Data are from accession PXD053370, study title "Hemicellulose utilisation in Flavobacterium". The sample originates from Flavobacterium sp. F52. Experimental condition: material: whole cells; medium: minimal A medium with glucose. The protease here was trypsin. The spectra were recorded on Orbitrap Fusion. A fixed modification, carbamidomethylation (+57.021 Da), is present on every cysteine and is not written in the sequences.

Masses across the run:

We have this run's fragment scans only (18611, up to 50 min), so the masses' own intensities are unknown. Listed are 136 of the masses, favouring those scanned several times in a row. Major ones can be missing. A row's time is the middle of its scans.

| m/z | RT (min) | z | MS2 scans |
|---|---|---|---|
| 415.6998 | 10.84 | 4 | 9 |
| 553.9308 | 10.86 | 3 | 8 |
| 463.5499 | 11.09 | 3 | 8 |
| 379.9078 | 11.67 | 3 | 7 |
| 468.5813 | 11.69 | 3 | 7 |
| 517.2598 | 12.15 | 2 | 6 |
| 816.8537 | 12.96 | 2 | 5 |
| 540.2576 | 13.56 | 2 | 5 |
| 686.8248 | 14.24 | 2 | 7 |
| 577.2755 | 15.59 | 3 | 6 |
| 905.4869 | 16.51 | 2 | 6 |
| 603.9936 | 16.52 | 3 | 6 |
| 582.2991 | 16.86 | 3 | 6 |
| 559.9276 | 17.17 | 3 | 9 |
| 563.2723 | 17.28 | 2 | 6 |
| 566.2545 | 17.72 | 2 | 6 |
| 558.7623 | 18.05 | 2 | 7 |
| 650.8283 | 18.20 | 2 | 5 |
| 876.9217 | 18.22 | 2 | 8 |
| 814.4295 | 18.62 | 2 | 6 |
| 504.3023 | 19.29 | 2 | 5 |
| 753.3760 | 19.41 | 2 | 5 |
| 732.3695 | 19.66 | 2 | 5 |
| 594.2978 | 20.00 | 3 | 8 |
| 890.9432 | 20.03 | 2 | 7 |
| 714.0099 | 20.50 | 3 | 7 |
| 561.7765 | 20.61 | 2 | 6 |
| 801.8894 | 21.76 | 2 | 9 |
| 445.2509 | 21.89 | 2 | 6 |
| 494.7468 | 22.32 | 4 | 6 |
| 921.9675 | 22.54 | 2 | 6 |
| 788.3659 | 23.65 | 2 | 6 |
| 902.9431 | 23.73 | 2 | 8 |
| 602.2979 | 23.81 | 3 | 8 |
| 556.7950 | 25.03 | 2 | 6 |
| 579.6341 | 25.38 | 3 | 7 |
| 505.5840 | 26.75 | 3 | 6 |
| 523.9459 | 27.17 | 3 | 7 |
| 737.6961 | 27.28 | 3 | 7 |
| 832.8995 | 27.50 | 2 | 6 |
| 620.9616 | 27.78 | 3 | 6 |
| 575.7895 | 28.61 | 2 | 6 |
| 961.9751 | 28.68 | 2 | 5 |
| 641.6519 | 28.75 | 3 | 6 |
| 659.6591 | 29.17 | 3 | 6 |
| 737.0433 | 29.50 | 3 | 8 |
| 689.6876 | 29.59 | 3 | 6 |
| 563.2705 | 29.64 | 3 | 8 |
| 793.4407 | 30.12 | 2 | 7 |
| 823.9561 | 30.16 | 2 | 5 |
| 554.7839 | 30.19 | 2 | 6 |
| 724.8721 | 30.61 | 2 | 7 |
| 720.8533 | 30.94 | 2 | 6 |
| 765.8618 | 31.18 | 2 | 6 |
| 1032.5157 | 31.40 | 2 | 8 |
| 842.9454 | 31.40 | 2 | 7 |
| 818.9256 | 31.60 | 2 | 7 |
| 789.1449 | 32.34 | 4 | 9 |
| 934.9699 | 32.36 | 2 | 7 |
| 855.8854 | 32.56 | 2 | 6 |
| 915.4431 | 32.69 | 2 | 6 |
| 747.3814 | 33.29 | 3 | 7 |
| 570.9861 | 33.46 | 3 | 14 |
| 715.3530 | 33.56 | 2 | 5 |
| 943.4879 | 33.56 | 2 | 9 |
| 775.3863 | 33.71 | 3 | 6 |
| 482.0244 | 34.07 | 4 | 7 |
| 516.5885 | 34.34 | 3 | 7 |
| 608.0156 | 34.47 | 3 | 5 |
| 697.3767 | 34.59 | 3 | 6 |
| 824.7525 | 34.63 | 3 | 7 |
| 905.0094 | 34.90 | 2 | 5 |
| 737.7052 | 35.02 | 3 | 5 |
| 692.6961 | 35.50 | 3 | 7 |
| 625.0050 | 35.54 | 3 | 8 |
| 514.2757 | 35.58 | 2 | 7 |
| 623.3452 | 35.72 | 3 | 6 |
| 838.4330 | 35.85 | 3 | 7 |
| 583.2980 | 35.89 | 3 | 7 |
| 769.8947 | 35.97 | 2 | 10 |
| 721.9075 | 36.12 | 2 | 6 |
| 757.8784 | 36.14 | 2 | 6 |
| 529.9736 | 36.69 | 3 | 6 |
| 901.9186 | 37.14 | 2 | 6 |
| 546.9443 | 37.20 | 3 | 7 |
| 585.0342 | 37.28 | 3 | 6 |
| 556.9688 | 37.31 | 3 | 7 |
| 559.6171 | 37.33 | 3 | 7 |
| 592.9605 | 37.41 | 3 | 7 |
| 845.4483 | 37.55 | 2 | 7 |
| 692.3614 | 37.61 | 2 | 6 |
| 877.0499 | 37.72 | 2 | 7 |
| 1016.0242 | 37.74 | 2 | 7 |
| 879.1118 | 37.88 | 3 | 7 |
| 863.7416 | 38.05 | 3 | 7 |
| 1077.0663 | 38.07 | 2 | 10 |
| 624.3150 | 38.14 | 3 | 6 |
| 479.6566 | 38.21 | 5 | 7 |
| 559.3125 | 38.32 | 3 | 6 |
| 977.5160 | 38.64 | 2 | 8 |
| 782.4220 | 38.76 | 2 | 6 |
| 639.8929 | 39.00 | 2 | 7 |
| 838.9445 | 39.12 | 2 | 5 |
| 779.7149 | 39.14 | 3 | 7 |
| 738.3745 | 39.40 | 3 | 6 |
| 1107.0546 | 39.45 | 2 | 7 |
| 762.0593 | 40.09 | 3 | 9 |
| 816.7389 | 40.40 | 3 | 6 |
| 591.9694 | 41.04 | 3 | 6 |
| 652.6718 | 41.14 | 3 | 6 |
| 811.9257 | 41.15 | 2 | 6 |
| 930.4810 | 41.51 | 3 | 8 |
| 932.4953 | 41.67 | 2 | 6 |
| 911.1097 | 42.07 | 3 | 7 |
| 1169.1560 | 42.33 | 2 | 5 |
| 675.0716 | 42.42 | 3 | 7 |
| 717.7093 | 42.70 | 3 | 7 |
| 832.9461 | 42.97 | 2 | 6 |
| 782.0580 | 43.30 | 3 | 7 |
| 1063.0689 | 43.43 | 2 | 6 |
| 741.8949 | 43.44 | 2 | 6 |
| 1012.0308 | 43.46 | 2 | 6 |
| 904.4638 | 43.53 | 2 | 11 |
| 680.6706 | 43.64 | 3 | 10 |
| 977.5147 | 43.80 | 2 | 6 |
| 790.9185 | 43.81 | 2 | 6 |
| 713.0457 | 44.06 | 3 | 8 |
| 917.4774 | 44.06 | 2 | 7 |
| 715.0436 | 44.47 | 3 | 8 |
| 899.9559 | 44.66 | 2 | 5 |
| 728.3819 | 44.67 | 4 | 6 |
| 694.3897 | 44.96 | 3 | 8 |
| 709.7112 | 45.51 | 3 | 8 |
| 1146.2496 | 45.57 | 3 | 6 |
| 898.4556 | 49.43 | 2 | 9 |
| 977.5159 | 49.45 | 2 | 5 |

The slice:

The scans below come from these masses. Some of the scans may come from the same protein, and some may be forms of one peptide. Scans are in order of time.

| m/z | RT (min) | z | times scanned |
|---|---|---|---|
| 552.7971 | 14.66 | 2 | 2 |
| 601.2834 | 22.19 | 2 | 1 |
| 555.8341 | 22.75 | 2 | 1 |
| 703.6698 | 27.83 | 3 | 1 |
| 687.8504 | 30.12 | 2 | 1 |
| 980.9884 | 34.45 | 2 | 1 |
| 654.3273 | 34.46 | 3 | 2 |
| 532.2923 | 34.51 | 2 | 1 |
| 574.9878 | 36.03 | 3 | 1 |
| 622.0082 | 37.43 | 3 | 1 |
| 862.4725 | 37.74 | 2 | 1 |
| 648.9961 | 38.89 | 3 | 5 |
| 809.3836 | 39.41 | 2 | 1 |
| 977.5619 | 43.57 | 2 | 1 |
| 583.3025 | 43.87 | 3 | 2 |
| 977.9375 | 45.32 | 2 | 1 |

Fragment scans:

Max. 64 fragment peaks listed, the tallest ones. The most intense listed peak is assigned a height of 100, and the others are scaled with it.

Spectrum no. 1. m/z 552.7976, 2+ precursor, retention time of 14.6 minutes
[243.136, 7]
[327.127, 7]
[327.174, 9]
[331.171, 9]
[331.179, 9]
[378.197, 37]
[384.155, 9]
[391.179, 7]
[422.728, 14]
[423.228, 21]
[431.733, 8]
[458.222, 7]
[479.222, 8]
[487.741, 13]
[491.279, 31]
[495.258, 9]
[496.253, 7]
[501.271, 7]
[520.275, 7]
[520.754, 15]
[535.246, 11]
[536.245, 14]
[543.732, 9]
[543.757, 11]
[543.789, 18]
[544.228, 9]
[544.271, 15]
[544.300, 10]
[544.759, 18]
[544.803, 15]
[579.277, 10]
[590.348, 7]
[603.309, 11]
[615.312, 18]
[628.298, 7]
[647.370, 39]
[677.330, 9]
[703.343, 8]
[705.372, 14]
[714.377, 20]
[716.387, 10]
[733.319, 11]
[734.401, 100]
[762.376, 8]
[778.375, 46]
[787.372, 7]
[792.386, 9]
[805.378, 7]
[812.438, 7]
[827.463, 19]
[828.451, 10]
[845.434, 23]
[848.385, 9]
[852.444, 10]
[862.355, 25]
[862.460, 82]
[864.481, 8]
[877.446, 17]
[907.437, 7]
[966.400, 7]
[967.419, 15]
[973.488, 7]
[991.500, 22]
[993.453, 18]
Fragment matches: 378.197 y_4 | 491.279 y_5 | 590.348 y_6 | 647.370 y_7 | 734.401 y_8 | 862.460 y_9 | 431.733 y_9++ | 991.500 y_10 | 496.253 y_10++ | 243.136 b_2 | 458.222 b_4 | 716.387 y_8-H2O | 845.434 y_9-NH3 | 422.728 y_9-H2O++ | 973.488 y_10-H2O | 487.741 y_10-NH3++ | 543.789 precursor-H2O++
Peptide candidates:
  LEQSGVISGSK	high, 99%

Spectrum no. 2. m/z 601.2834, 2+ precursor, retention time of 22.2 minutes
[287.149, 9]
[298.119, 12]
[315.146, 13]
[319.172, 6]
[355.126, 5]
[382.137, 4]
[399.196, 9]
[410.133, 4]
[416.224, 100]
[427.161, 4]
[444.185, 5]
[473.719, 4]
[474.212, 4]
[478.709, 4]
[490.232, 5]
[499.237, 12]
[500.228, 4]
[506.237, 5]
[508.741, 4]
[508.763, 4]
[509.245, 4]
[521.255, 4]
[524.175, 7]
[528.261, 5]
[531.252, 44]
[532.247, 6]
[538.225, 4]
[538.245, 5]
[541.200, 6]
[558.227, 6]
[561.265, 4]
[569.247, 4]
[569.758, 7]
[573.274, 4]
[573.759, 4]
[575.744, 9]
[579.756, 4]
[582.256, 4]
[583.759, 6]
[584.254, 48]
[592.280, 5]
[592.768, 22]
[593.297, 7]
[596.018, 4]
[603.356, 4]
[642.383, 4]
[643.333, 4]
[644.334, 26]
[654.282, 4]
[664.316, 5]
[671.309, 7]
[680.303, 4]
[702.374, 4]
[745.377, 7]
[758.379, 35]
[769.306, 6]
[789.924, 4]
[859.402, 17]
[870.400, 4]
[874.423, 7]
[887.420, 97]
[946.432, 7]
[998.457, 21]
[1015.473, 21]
Fragment matches: 319.172 y_3 | 416.224 y_4 | 531.252 y_5 | 644.334 y_6 | 758.379 y_7 | 887.420 y_8 | 1015.473 y_9 | 315.146 b_2 | 444.185 b_3 | 558.227 b_4 | 671.309 b_5 | 399.196 y_4-NH3 | 870.400 y_8-NH3 | 998.457 y_9-NH3 | 499.237 y_9-H2O++ | 298.119 b_2-NH3 | 427.161 b_3-NH3 | 541.200 b_4-NH3 | 654.282 b_5-NH3 | 769.306 b_6-NH3 | 287.149 a_2 | 592.280 precursor-H2O++ | 592.768 precursor-NH3++
Peptide candidates:
  WQENLDPSGR	high, 99%

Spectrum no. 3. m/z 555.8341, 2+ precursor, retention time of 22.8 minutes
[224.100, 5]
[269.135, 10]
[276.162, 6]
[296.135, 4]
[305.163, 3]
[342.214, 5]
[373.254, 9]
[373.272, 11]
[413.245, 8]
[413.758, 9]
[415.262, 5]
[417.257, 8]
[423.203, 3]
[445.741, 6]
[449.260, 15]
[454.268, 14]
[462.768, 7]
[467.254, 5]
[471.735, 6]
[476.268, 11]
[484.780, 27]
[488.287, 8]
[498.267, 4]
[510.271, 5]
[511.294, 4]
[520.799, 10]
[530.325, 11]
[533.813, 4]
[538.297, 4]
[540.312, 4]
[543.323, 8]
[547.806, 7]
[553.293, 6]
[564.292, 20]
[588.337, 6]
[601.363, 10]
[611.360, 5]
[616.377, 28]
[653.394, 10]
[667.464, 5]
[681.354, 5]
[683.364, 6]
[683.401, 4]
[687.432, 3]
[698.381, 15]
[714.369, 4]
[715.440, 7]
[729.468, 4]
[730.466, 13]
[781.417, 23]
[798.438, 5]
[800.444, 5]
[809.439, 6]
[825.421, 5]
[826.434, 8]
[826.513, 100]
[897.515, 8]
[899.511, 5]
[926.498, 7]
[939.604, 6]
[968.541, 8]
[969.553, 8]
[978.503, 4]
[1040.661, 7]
Fragment matches: 373.254 y_3 | 488.287 y_4 | 616.377 y_5 | 729.468 y_6 | 826.513 y_7 | 413.758 y_7++ | 939.604 y_8 | 454.268 int(PLKD)
Peptide candidates:
  GNIPLKDVVR	high, 99%

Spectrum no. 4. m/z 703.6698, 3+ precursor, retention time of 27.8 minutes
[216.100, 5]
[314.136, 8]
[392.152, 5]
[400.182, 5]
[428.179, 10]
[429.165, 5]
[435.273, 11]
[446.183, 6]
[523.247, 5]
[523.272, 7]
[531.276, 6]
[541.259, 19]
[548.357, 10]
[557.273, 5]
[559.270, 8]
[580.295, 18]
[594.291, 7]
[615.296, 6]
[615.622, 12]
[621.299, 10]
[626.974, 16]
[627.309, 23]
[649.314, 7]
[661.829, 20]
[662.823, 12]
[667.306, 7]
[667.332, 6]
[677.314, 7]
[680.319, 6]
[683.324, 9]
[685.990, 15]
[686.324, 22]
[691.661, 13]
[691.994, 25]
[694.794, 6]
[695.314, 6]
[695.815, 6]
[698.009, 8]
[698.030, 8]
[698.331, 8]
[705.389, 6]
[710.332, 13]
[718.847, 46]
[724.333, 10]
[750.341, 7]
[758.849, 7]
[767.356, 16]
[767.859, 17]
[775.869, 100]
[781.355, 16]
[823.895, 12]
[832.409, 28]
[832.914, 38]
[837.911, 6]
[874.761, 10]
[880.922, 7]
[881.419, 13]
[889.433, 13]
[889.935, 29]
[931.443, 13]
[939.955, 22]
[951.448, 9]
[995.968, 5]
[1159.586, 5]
Fragment matches: 435.273 y_3 | 548.357 y_4 | 523.272 y_9++ | 1159.586 y_10 | 580.295 y_10++ | 661.829 y_11++ | 718.847 y_12++ | 775.869 y_13++ | 832.409 y_14++ | 889.433 y_15++ | 939.955 y_16++ | 626.974 y_16+++ | 446.183 b_4 | 559.270 b_5 | 710.332 y_12-NH3++ | 767.356 y_13-NH3++ | 823.895 y_14-NH3++ | 880.922 y_15-NH3++ | 931.443 y_16-NH3++ | 314.136 b_3-H2O | 428.179 b_4-H2O | 429.165 b_4-NH3 | 541.259 b_5-H2O | 531.276 a_5 | 627.309 y_16+++ M+1 | 767.859 y_13-NH3++ M+1 | 832.914 y_14++ M+1 | 881.419 y_15-NH3++ M+1
Peptide candidates:
  ETTNLNNYNSGSHEIFLR	high, 99%

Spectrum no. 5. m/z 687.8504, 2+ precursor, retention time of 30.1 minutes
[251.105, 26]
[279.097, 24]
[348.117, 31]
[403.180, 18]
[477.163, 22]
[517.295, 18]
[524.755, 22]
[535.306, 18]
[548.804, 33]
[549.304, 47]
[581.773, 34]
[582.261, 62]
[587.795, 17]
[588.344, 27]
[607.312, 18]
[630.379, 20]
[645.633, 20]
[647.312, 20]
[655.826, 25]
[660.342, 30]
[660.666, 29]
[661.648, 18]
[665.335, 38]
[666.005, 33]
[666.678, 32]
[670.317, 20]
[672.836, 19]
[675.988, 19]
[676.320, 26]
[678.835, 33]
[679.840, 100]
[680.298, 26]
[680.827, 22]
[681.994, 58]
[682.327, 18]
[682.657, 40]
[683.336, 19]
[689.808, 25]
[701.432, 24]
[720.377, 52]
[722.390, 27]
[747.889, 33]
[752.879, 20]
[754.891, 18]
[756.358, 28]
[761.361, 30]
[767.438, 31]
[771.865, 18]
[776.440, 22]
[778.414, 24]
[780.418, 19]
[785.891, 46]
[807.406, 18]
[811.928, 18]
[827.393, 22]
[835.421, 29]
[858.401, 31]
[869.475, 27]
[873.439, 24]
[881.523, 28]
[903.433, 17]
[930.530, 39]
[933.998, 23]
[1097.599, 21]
Fragment matches: 517.295 y_4 | 630.379 y_5 | 767.438 y_6 | 548.804 y_9++ | 279.097 b_2 | 858.401 b_7 | 348.117 b_3-H2O | 477.163 b_4-H2O | 251.105 a_2 | 678.835 precursor-H2O++
Peptide candidates:
  DYSELHLELQK	fairly high, 90%

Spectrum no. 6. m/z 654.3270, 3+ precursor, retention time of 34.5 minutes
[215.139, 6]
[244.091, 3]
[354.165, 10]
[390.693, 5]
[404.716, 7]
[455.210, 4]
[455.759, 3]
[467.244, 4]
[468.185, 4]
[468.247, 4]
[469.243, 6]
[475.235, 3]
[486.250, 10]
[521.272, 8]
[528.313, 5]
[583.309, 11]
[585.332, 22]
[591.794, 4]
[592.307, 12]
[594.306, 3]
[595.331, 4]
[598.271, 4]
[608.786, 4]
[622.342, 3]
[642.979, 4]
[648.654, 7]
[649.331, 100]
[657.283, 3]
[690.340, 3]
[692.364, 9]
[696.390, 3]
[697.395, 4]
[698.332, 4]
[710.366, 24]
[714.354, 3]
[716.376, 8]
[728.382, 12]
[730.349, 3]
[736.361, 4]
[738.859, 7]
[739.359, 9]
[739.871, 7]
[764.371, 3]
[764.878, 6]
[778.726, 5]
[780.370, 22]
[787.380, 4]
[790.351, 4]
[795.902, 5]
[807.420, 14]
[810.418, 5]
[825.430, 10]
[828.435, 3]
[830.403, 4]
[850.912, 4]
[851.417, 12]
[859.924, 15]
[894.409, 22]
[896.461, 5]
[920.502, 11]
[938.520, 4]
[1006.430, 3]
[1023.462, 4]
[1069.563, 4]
Fragment matches: 521.272 y_4 | 592.307 y_5 | 649.331 y_6 | 780.370 y_7 | 390.693 y_7++ | 894.409 y_8 | 1023.462 y_9 | 738.859 y_13++ | 859.924 y_15++ | 728.382 b_6 | 825.430 b_7 | 938.520 b_8 | 528.313 y_5-CH4SO | 585.332 y_6-CH4SO | 716.376 y_7-CH4SO | 1006.430 y_9-NH3 | 608.786 y_11-NH3++ | 730.349 y_13-NH3++ | 850.912 y_15-H2O++ | 851.417 y_15-NH3++ | 354.165 b_3-H2O | 467.244 b_4-H2O | 710.366 b_6-H2O | 807.420 b_7-H2O | 920.502 b_8-H2O | 215.139 a_2 | 648.654 precursor-NH3+++ | 244.091 int(EN) | 455.210 int(DPLE) | 486.250 int(ELKD) | 739.359 y_13++ M+1
Peptide candidates:
  EIELKDPLENMGAQM[Oxidation]VK	high, 99%

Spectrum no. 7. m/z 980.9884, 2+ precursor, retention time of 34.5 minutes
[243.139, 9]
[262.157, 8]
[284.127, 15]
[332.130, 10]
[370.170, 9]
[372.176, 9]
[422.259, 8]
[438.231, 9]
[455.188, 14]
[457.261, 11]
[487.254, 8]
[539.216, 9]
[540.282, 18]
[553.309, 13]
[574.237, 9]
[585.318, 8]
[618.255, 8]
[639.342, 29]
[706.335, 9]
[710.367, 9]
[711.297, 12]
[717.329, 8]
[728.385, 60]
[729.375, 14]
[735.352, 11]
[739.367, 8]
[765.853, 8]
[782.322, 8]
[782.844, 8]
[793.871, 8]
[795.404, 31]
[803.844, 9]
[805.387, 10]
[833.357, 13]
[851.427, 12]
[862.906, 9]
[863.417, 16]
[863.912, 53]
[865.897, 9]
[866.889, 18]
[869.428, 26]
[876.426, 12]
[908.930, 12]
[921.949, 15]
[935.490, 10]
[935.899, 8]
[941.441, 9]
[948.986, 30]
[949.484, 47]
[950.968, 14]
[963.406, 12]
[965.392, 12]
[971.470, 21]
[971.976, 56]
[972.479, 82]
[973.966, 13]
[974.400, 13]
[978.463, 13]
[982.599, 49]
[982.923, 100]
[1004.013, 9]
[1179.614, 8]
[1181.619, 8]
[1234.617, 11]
Fragment matches: 795.404 y_14++ | 372.176 b_3 | 728.385 b_6 | 1181.619 b_10 | 851.427 y_15-NH3++ | 710.367 b_6-H2O | 948.986 precursor-CH4SO++ | 971.976 precursor-H2O++ | 972.479 precursor-NH3++ | 949.484 precursor-CH4SO++ M+1
Peptide candidates:
  EIELKDPLENMGAQM[Oxidation]VK	very low, 35%
  EIELKDPLENM[Oxidation]GAQMVK	very low, 25%
The site of the modification is ambiguous.

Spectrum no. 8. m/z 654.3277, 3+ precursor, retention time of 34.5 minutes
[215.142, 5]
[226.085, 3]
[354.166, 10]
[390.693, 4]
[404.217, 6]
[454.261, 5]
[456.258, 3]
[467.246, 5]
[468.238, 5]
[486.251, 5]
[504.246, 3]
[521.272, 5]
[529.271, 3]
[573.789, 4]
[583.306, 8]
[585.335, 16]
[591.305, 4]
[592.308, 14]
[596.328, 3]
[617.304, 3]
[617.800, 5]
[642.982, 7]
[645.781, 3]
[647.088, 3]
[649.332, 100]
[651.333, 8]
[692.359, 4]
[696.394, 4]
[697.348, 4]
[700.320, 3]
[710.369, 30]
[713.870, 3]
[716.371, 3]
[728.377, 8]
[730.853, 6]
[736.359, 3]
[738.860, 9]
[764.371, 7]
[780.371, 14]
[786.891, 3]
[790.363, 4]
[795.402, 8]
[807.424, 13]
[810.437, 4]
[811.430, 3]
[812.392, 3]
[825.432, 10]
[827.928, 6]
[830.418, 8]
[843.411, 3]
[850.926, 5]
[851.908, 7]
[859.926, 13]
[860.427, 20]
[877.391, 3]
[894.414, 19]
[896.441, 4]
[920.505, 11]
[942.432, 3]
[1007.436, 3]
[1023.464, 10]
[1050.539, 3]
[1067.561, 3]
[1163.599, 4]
The same precursor as scan 6 and at about the same time. The peaks in common include that scan's y_5, y_6, y_7, y_7++, y_8, y_9, y_13++ and y_15++.
Fragment matches: 521.272 y_4 | 592.308 y_5 | 649.332 y_6 | 780.371 y_7 | 390.693 y_7++ | 894.414 y_8 | 1023.464 y_9 | 617.304 y_11++ | 738.860 y_13++ | 795.402 y_14++ | 859.926 y_15++ | 728.377 b_6 | 825.432 b_7 | 1067.561 b_9 | 591.305 b_10++ | 504.246 y_4-NH3 | 585.335 y_6-CH4SO | 716.371 y_7-CH4SO | 830.418 y_8-CH4SO | 877.391 y_8-NH3 | 786.891 y_14-NH3++ | 827.928 y_15-CH4SO++ | 850.926 y_15-H2O++ | 354.166 b_3-H2O | 467.246 b_4-H2O | 596.328 b_5-NH3 | 710.369 b_6-H2O | 807.424 b_7-H2O | 404.217 b_7-H2O++ | 920.505 b_8-H2O | 1050.539 b_9-NH3 | 1163.599 b_10-H2O | 215.142 a_2 | 454.261 int(LKDP) | 486.251 int(ELKD) | 860.427 y_15++ M+1
Peptide candidates:
  EIELKDPLENMGAQM[Oxidation]VK	high, 99%

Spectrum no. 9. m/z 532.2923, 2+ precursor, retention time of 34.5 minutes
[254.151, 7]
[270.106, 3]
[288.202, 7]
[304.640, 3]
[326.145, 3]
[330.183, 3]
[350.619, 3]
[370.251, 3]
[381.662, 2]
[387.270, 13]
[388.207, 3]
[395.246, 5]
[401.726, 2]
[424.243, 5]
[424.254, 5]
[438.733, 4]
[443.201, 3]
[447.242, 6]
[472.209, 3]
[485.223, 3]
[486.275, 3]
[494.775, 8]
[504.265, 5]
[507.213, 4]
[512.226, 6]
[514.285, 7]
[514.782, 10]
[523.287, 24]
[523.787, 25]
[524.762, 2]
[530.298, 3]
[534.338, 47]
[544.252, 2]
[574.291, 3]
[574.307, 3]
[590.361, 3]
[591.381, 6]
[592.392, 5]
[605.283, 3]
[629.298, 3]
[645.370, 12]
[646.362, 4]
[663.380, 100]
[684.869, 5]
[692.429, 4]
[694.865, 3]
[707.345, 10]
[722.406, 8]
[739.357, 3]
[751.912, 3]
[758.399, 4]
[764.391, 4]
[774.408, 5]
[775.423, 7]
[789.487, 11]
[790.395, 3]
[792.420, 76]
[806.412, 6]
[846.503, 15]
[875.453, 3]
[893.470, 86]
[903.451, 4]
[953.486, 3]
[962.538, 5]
Fragment matches: 288.202 y_2 | 387.270 y_3 | 534.338 y_4 | 663.380 y_5 | 792.420 y_6 | 893.470 y_7 | 447.242 y_7++ | 645.370 y_5-H2O | 774.408 y_6-H2O | 875.453 y_7-H2O | 494.775 y_8-H2O++ | 254.151 b_3-H2O | 523.287 precursor-H2O++ | 523.787 precursor-H2O++ M+1
Peptide candidates:
  GLTEEFVLR	high, 99%
Probably mixed in: TDGPTFAILK, 2+, precursor 531.79. Ions: 591.381 y_5 | 692.429 y_6 | 789.487 y_7 | 846.503 y_8

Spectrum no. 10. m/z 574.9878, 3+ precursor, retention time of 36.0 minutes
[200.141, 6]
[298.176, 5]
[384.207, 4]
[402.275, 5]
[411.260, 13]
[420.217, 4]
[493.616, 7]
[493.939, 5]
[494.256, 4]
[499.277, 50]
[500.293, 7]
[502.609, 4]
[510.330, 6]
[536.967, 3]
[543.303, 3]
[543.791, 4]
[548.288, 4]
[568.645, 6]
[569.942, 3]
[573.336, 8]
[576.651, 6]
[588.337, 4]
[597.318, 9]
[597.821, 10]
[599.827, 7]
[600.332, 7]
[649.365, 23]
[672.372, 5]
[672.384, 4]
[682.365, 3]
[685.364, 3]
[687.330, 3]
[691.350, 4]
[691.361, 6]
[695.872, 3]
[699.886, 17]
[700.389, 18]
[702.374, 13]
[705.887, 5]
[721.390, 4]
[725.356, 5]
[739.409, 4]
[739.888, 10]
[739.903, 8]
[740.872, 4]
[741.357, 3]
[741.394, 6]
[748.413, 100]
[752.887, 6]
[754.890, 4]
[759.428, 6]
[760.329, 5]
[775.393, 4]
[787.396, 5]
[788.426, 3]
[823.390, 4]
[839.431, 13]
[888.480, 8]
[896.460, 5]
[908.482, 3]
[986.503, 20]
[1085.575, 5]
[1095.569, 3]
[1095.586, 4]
Fragment matches: 402.275 y_4 | 588.337 y_6 | 702.374 y_7 | 839.431 y_8 | 420.217 y_8++ | 986.503 y_9 | 1085.575 y_10 | 599.827 y_11++ | 649.365 y_12++ | 699.886 y_13++ | 748.413 y_14++ | 499.277 y_14+++ | 739.409 y_14-H2O++ | 739.903 y_14-NH3++ | 200.141 a_2 | 298.176 int(PTV) | 411.260 int(IPTV) | 510.330 int(PTVLV) | 600.332 y_11++ M+1 | 700.389 y_13++ M+1
Peptide candidates:
  NIPTVLVFHNGEVVGK	high, 99%

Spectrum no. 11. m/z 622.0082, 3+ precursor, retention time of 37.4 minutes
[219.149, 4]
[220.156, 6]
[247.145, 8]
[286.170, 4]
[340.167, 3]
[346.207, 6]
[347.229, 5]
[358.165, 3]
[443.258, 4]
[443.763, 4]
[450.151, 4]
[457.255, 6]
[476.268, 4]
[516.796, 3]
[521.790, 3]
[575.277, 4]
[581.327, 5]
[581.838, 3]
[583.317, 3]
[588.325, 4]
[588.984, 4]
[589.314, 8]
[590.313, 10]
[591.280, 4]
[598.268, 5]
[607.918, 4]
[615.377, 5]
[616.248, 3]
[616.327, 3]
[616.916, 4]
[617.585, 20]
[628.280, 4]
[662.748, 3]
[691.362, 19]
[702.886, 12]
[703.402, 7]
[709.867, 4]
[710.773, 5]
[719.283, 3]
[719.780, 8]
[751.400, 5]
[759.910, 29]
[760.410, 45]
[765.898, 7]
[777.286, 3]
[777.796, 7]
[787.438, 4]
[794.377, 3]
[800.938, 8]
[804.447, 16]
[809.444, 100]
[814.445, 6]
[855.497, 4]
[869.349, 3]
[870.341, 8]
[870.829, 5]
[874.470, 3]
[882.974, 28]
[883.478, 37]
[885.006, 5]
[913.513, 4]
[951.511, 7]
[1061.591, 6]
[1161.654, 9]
Fragment matches: 347.229 y_3 | 476.268 y_4 | 590.313 y_5 | 691.362 y_6 | 804.447 y_7 | 951.511 y_8 | 1161.654 y_10 | 581.327 y_10++ | 702.886 y_12++ | 759.910 y_13++ | 809.444 y_14++ | 882.974 y_15++ | 588.984 y_15+++ | 247.145 b_2 | 346.207 b_3 | 575.277 b_5 | 913.513 b_8 | 457.255 b_8++ | 751.400 y_13-NH3++ | 800.938 y_14-NH3++ | 874.470 y_15-NH3++ | 521.790 b_9-H2O++ | 219.149 a_2 | 616.327 precursor-NH3+++ | 760.410 y_13++ M+1 | 883.478 y_15++ M+1
Peptide candidates:
  VFVNDKPLFLTNEISK	high, 99%

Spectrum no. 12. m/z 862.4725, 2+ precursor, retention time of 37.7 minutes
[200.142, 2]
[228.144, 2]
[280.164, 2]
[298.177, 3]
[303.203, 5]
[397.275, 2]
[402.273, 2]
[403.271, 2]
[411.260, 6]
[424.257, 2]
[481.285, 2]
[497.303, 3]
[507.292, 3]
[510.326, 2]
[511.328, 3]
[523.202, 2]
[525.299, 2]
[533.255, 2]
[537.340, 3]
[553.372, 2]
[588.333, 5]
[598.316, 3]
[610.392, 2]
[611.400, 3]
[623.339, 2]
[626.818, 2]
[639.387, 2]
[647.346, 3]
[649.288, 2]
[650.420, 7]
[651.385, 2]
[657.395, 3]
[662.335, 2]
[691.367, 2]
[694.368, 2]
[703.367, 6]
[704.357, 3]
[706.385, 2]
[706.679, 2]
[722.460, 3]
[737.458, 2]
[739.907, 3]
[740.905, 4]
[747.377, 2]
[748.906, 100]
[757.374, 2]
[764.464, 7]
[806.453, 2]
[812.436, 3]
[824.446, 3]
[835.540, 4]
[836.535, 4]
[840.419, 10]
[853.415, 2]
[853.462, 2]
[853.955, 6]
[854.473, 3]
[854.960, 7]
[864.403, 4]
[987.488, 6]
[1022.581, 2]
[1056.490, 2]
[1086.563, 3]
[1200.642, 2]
Compared with scan 10, this peptide measures about 0.99 Da heavier. Shared peaks include scan 10's y_4 and y_6. Moved by the same mass, divided by the ion's charge: scan 10's y_7 to 703.367, y_8 to 840.419, y_9 to 987.488, y_10 to 1086.563, y_14++ to 748.906.
Fragment matches: 303.203 y_3 | 402.273 y_4 | 588.333 y_6 | 703.367 y_7 | 840.419 y_8 | 987.488 y_9 | 1086.563 y_10 | 748.906 y_14++ | 525.299 b_5 | 737.458 b_7 | 691.367 y_13-H2O++ | 739.907 y_14-H2O++ | 507.292 b_5-H2O | 200.142 a_2 | 853.462 precursor-H2O++ | 853.955 precursor-NH3++ | 280.164 int(PTV-H2O) | 298.177 int(PTV) | 411.260 int(IPTV) | 510.326 int(PTVLV) | 657.395 int(PTVLVF)
Peptide candidates:
  NIPTVLVFHN[Deamidated]GEVVGK	high, 98%

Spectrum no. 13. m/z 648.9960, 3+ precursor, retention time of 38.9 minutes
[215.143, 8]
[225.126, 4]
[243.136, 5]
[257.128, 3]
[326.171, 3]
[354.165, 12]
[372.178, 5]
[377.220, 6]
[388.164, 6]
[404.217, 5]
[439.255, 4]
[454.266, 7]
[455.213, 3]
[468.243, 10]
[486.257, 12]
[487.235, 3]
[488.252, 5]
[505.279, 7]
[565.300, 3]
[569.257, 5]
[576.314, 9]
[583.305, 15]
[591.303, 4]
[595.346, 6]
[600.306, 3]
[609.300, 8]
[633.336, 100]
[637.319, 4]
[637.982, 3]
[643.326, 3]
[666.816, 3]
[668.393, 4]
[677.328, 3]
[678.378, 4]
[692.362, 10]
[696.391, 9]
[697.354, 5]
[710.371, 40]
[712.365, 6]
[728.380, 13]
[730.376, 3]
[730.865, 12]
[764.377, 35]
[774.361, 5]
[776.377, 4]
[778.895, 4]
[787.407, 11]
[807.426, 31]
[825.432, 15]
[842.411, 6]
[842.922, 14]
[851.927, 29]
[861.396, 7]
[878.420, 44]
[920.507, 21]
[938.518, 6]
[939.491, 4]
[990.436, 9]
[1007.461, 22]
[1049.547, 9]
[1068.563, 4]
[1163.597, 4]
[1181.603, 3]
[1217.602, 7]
Against scan 6, this peptide measures about 15.99 Da lighter. The peaks in common include that scan's b_6, b_7 and b_8. Moved by the same mass: scan 6's y_4 to 505.279, y_5 to 576.314, y_6 to 633.336, y_7 to 764.377, y_8 to 878.420.
Fragment matches: 377.220 y_3 | 505.279 y_4 | 576.314 y_5 | 633.336 y_6 | 764.377 y_7 | 878.420 y_8 | 1007.461 y_9 | 1217.602 y_11 | 609.300 y_11++ | 666.816 y_12++ | 730.865 y_13++ | 787.407 y_14++ | 851.927 y_15++ | 243.136 b_2 | 372.178 b_3 | 728.380 b_6 | 825.432 b_7 | 938.518 b_8 | 1181.603 b_10 | 591.303 b_10++ | 488.252 y_4-NH3 | 861.396 y_8-NH3 | 990.436 y_9-NH3 | 778.895 y_14-NH3++ | 842.922 y_15-H2O++ | 225.126 b_2-H2O | 354.165 b_3-H2O | 595.346 b_5-H2O | 710.371 b_6-H2O | 807.426 b_7-H2O | 404.217 b_7-H2O++ | 920.507 b_8-H2O | 1049.547 b_9-H2O | 1163.597 b_10-H2O | 776.377 b_14-NH3++ | 643.326 precursor-NH3+++ | 326.171 int(DPL) | 388.164 int(MGAQ) | 454.266 int(LKDP) | 455.213 int(DPLE) | 486.257 int(ELKD)
Peptide candidates:
  EIELKDPLENMGAQMVK	high, 99%

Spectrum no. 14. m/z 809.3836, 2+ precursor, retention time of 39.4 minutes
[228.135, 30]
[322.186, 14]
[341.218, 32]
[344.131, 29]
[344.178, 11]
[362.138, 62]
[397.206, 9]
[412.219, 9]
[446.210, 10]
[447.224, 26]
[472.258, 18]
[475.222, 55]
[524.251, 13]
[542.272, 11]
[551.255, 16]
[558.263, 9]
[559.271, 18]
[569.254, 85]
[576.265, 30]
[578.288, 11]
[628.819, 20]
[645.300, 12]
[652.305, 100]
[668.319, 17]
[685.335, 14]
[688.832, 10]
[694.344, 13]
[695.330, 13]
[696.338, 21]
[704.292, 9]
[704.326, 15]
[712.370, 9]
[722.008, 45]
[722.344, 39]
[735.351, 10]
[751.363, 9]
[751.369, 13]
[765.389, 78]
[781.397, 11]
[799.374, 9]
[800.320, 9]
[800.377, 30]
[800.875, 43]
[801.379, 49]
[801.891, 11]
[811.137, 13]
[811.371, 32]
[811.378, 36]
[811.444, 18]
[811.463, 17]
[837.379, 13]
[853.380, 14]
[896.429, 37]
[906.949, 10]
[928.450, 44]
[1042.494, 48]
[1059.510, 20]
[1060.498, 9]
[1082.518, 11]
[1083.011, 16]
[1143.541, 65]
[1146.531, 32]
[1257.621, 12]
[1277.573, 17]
Fragment matches: 322.186 y_2 | 551.255 y_4 | 652.305 y_5 | 765.389 y_6 | 928.450 y_7 | 1042.494 y_8 | 1143.541 y_9 | 628.819 y_10++ | 362.138 b_3 | 475.222 b_4 | 576.265 b_5 | 853.380 b_7 | 735.351 y_12-NH3++ | 344.131 b_3-H2O | 558.263 b_5-H2O | 447.224 a_4 | 800.377 precursor-H2O++ | 800.875 precursor-NH3++ | 801.379 precursor-NH3++ M+1
Peptide candidates:
  MTEITNYITNDFR	high, 99%

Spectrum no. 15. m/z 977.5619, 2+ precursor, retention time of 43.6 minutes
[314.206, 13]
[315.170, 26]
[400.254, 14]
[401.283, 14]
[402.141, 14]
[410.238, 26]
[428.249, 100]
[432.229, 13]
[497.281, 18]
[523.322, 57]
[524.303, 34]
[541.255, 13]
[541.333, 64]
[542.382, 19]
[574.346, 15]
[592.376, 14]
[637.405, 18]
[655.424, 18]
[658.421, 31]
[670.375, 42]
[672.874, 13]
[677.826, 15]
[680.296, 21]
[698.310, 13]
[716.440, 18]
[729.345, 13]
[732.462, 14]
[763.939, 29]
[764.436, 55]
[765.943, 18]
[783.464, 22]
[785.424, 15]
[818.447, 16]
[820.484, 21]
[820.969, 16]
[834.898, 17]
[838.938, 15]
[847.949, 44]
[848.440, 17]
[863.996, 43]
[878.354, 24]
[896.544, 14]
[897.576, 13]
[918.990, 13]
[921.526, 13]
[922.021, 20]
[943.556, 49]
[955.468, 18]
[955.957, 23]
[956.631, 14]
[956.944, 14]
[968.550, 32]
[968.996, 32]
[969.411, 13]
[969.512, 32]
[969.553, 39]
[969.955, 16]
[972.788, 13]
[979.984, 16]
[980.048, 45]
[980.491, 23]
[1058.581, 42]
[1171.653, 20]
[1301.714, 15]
Fragment matches: 401.283 y_3 | 658.421 y_5 | 943.556 y_8 | 1058.581 y_9 | 1171.653 y_10 | 763.939 y_13++ | 820.484 y_14++ | 863.996 y_15++ | 315.170 b_3 | 428.249 b_4 | 541.333 b_5 | 783.464 b_7 | 896.544 b_8 | 410.238 b_4-H2O | 523.322 b_5-H2O | 524.303 b_5-NH3 | 400.254 a_4 | 968.550 precursor-H2O++ | 314.206 int(SLL)
Peptide candidates:
  INSLLIEIDGIDKEILR	high, 99%

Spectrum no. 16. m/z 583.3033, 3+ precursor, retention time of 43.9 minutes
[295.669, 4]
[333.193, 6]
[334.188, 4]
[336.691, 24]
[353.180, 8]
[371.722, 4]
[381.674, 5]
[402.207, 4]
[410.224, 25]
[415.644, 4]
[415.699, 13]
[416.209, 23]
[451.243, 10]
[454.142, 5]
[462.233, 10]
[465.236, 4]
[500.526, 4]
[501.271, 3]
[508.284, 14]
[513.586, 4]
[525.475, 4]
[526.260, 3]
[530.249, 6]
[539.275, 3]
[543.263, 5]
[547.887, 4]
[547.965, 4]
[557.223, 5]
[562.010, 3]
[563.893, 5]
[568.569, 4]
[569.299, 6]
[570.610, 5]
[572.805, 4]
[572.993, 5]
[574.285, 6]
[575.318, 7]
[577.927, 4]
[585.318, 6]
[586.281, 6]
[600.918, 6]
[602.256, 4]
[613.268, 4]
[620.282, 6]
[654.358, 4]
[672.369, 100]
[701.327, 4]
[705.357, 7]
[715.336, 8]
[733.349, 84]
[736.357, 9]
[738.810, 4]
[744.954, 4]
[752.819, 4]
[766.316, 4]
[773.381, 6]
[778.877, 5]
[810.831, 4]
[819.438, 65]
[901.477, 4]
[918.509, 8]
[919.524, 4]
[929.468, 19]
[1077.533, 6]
Fragment matches: 333.193 y_2 | 462.233 y_3 | 575.318 y_4 | 672.369 y_5 | 336.691 y_5++ | 819.438 y_6 | 410.224 y_6++ | 918.509 y_7 | 508.284 y_8++ | 586.281 b_6 | 733.349 b_7 | 415.699 b_8++ | 929.468 b_9 | 465.236 b_9++ | 654.358 y_5-H2O | 901.477 y_7-NH3 | 451.243 y_7-NH3++ | 572.805 y_9-H2O++ | 715.336 b_7-H2O | 705.357 a_7
Peptide candidates:
  DGDKLGFPVFPLEWK	high, 99%

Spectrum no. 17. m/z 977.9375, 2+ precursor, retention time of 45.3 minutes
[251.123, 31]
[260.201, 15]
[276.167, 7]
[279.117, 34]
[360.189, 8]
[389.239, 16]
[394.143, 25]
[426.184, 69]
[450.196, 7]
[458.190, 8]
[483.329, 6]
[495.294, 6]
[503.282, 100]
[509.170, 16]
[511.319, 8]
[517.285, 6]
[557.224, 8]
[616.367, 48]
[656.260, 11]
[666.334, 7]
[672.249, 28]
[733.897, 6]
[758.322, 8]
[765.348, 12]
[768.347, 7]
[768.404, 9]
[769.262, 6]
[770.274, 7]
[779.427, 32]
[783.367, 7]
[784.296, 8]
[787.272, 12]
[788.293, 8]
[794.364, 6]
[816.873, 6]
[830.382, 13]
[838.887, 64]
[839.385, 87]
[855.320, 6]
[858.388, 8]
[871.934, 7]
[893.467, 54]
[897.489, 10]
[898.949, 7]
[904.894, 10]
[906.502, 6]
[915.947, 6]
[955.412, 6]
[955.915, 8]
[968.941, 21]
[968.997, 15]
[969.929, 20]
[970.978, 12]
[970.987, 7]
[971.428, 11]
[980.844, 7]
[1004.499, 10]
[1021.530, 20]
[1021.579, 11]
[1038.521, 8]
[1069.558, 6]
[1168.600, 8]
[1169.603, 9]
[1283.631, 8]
Fragment matches: 260.201 y_2 | 389.239 y_3 | 503.282 y_4 | 616.367 y_5 | 779.427 y_6 | 893.467 y_7 | 1021.530 y_8 | 1168.600 y_9 | 1283.631 y_10 | 765.348 y_12++ | 838.887 y_13++ | 279.117 b_2 | 426.184 b_3 | 557.224 b_4 | 672.249 b_5 | 787.272 b_6 | 1004.499 y_8-NH3 | 830.382 y_13-NH3++ | 769.262 b_6-H2O | 251.123 a_2 | 968.941 precursor-H2O++ | 394.143 int(FMD) | 509.170 int(FMDD) | 839.385 y_13++ M+1 | 1169.603 y_9 M+1
Peptide candidates:
  FMFMDDFQNYINELK	high, 99%

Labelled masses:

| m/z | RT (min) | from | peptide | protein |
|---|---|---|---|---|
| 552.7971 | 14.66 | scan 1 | LEQSGVISGSK | AsnC family transcriptional regulator (A0A444W083) |
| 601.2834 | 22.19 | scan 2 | WQENLDPSGR | asparagine synthase (glutamine-hydrolyzing) (A0A444VY17) |
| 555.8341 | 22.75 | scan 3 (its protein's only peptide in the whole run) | GNIPLKDVVR | czcC (rests on one peptide) |
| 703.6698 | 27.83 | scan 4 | ETTNLNNYNSGSHEIFLR | - |
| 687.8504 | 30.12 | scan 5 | DYSELHLELQK | Glutamyl-tRNA reductase (A0AAC9D390) |
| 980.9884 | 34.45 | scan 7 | EIELKDPLENMGAQM[Oxidation]VK (only a guess) | - |
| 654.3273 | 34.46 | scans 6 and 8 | EIELKDPLENMGAQM[Oxidation]VK | - |
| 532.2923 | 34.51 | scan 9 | GLTEEFVLR | - |
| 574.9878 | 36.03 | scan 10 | NIPTVLVFHNGEVVGK | - |
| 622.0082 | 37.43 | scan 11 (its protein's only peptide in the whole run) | VFVNDKPLFLTNEISK | ndx1 (rests on one peptide) |
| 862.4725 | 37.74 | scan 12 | NIPTVLVFHN[Deamidated]GEVVGK | - |
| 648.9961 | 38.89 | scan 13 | EIELKDPLENMGAQMVK | - |
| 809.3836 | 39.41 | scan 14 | MTEITNYITNDFR | CBS domain containing protein (A0A444VTG5) |
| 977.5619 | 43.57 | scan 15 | INSLLIEIDGIDKEILR | AsnC family transcriptional regulator (A0A444W083) |
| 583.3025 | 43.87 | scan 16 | DGDKLGFPVFPLEWK | - |
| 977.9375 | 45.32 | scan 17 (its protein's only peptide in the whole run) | FMFMDDFQNYINELK | Exodeoxyribonuclease (A0A444VWY1) (rests on one peptide) |

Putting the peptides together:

- Scans 1 and 15: 2 peptides of AsnC family transcriptional regulator (NU08_1567, A0A444W083, Flavobacterium anhuiense). These scans cover residues 3-19 and 50-60 of its 156 residues.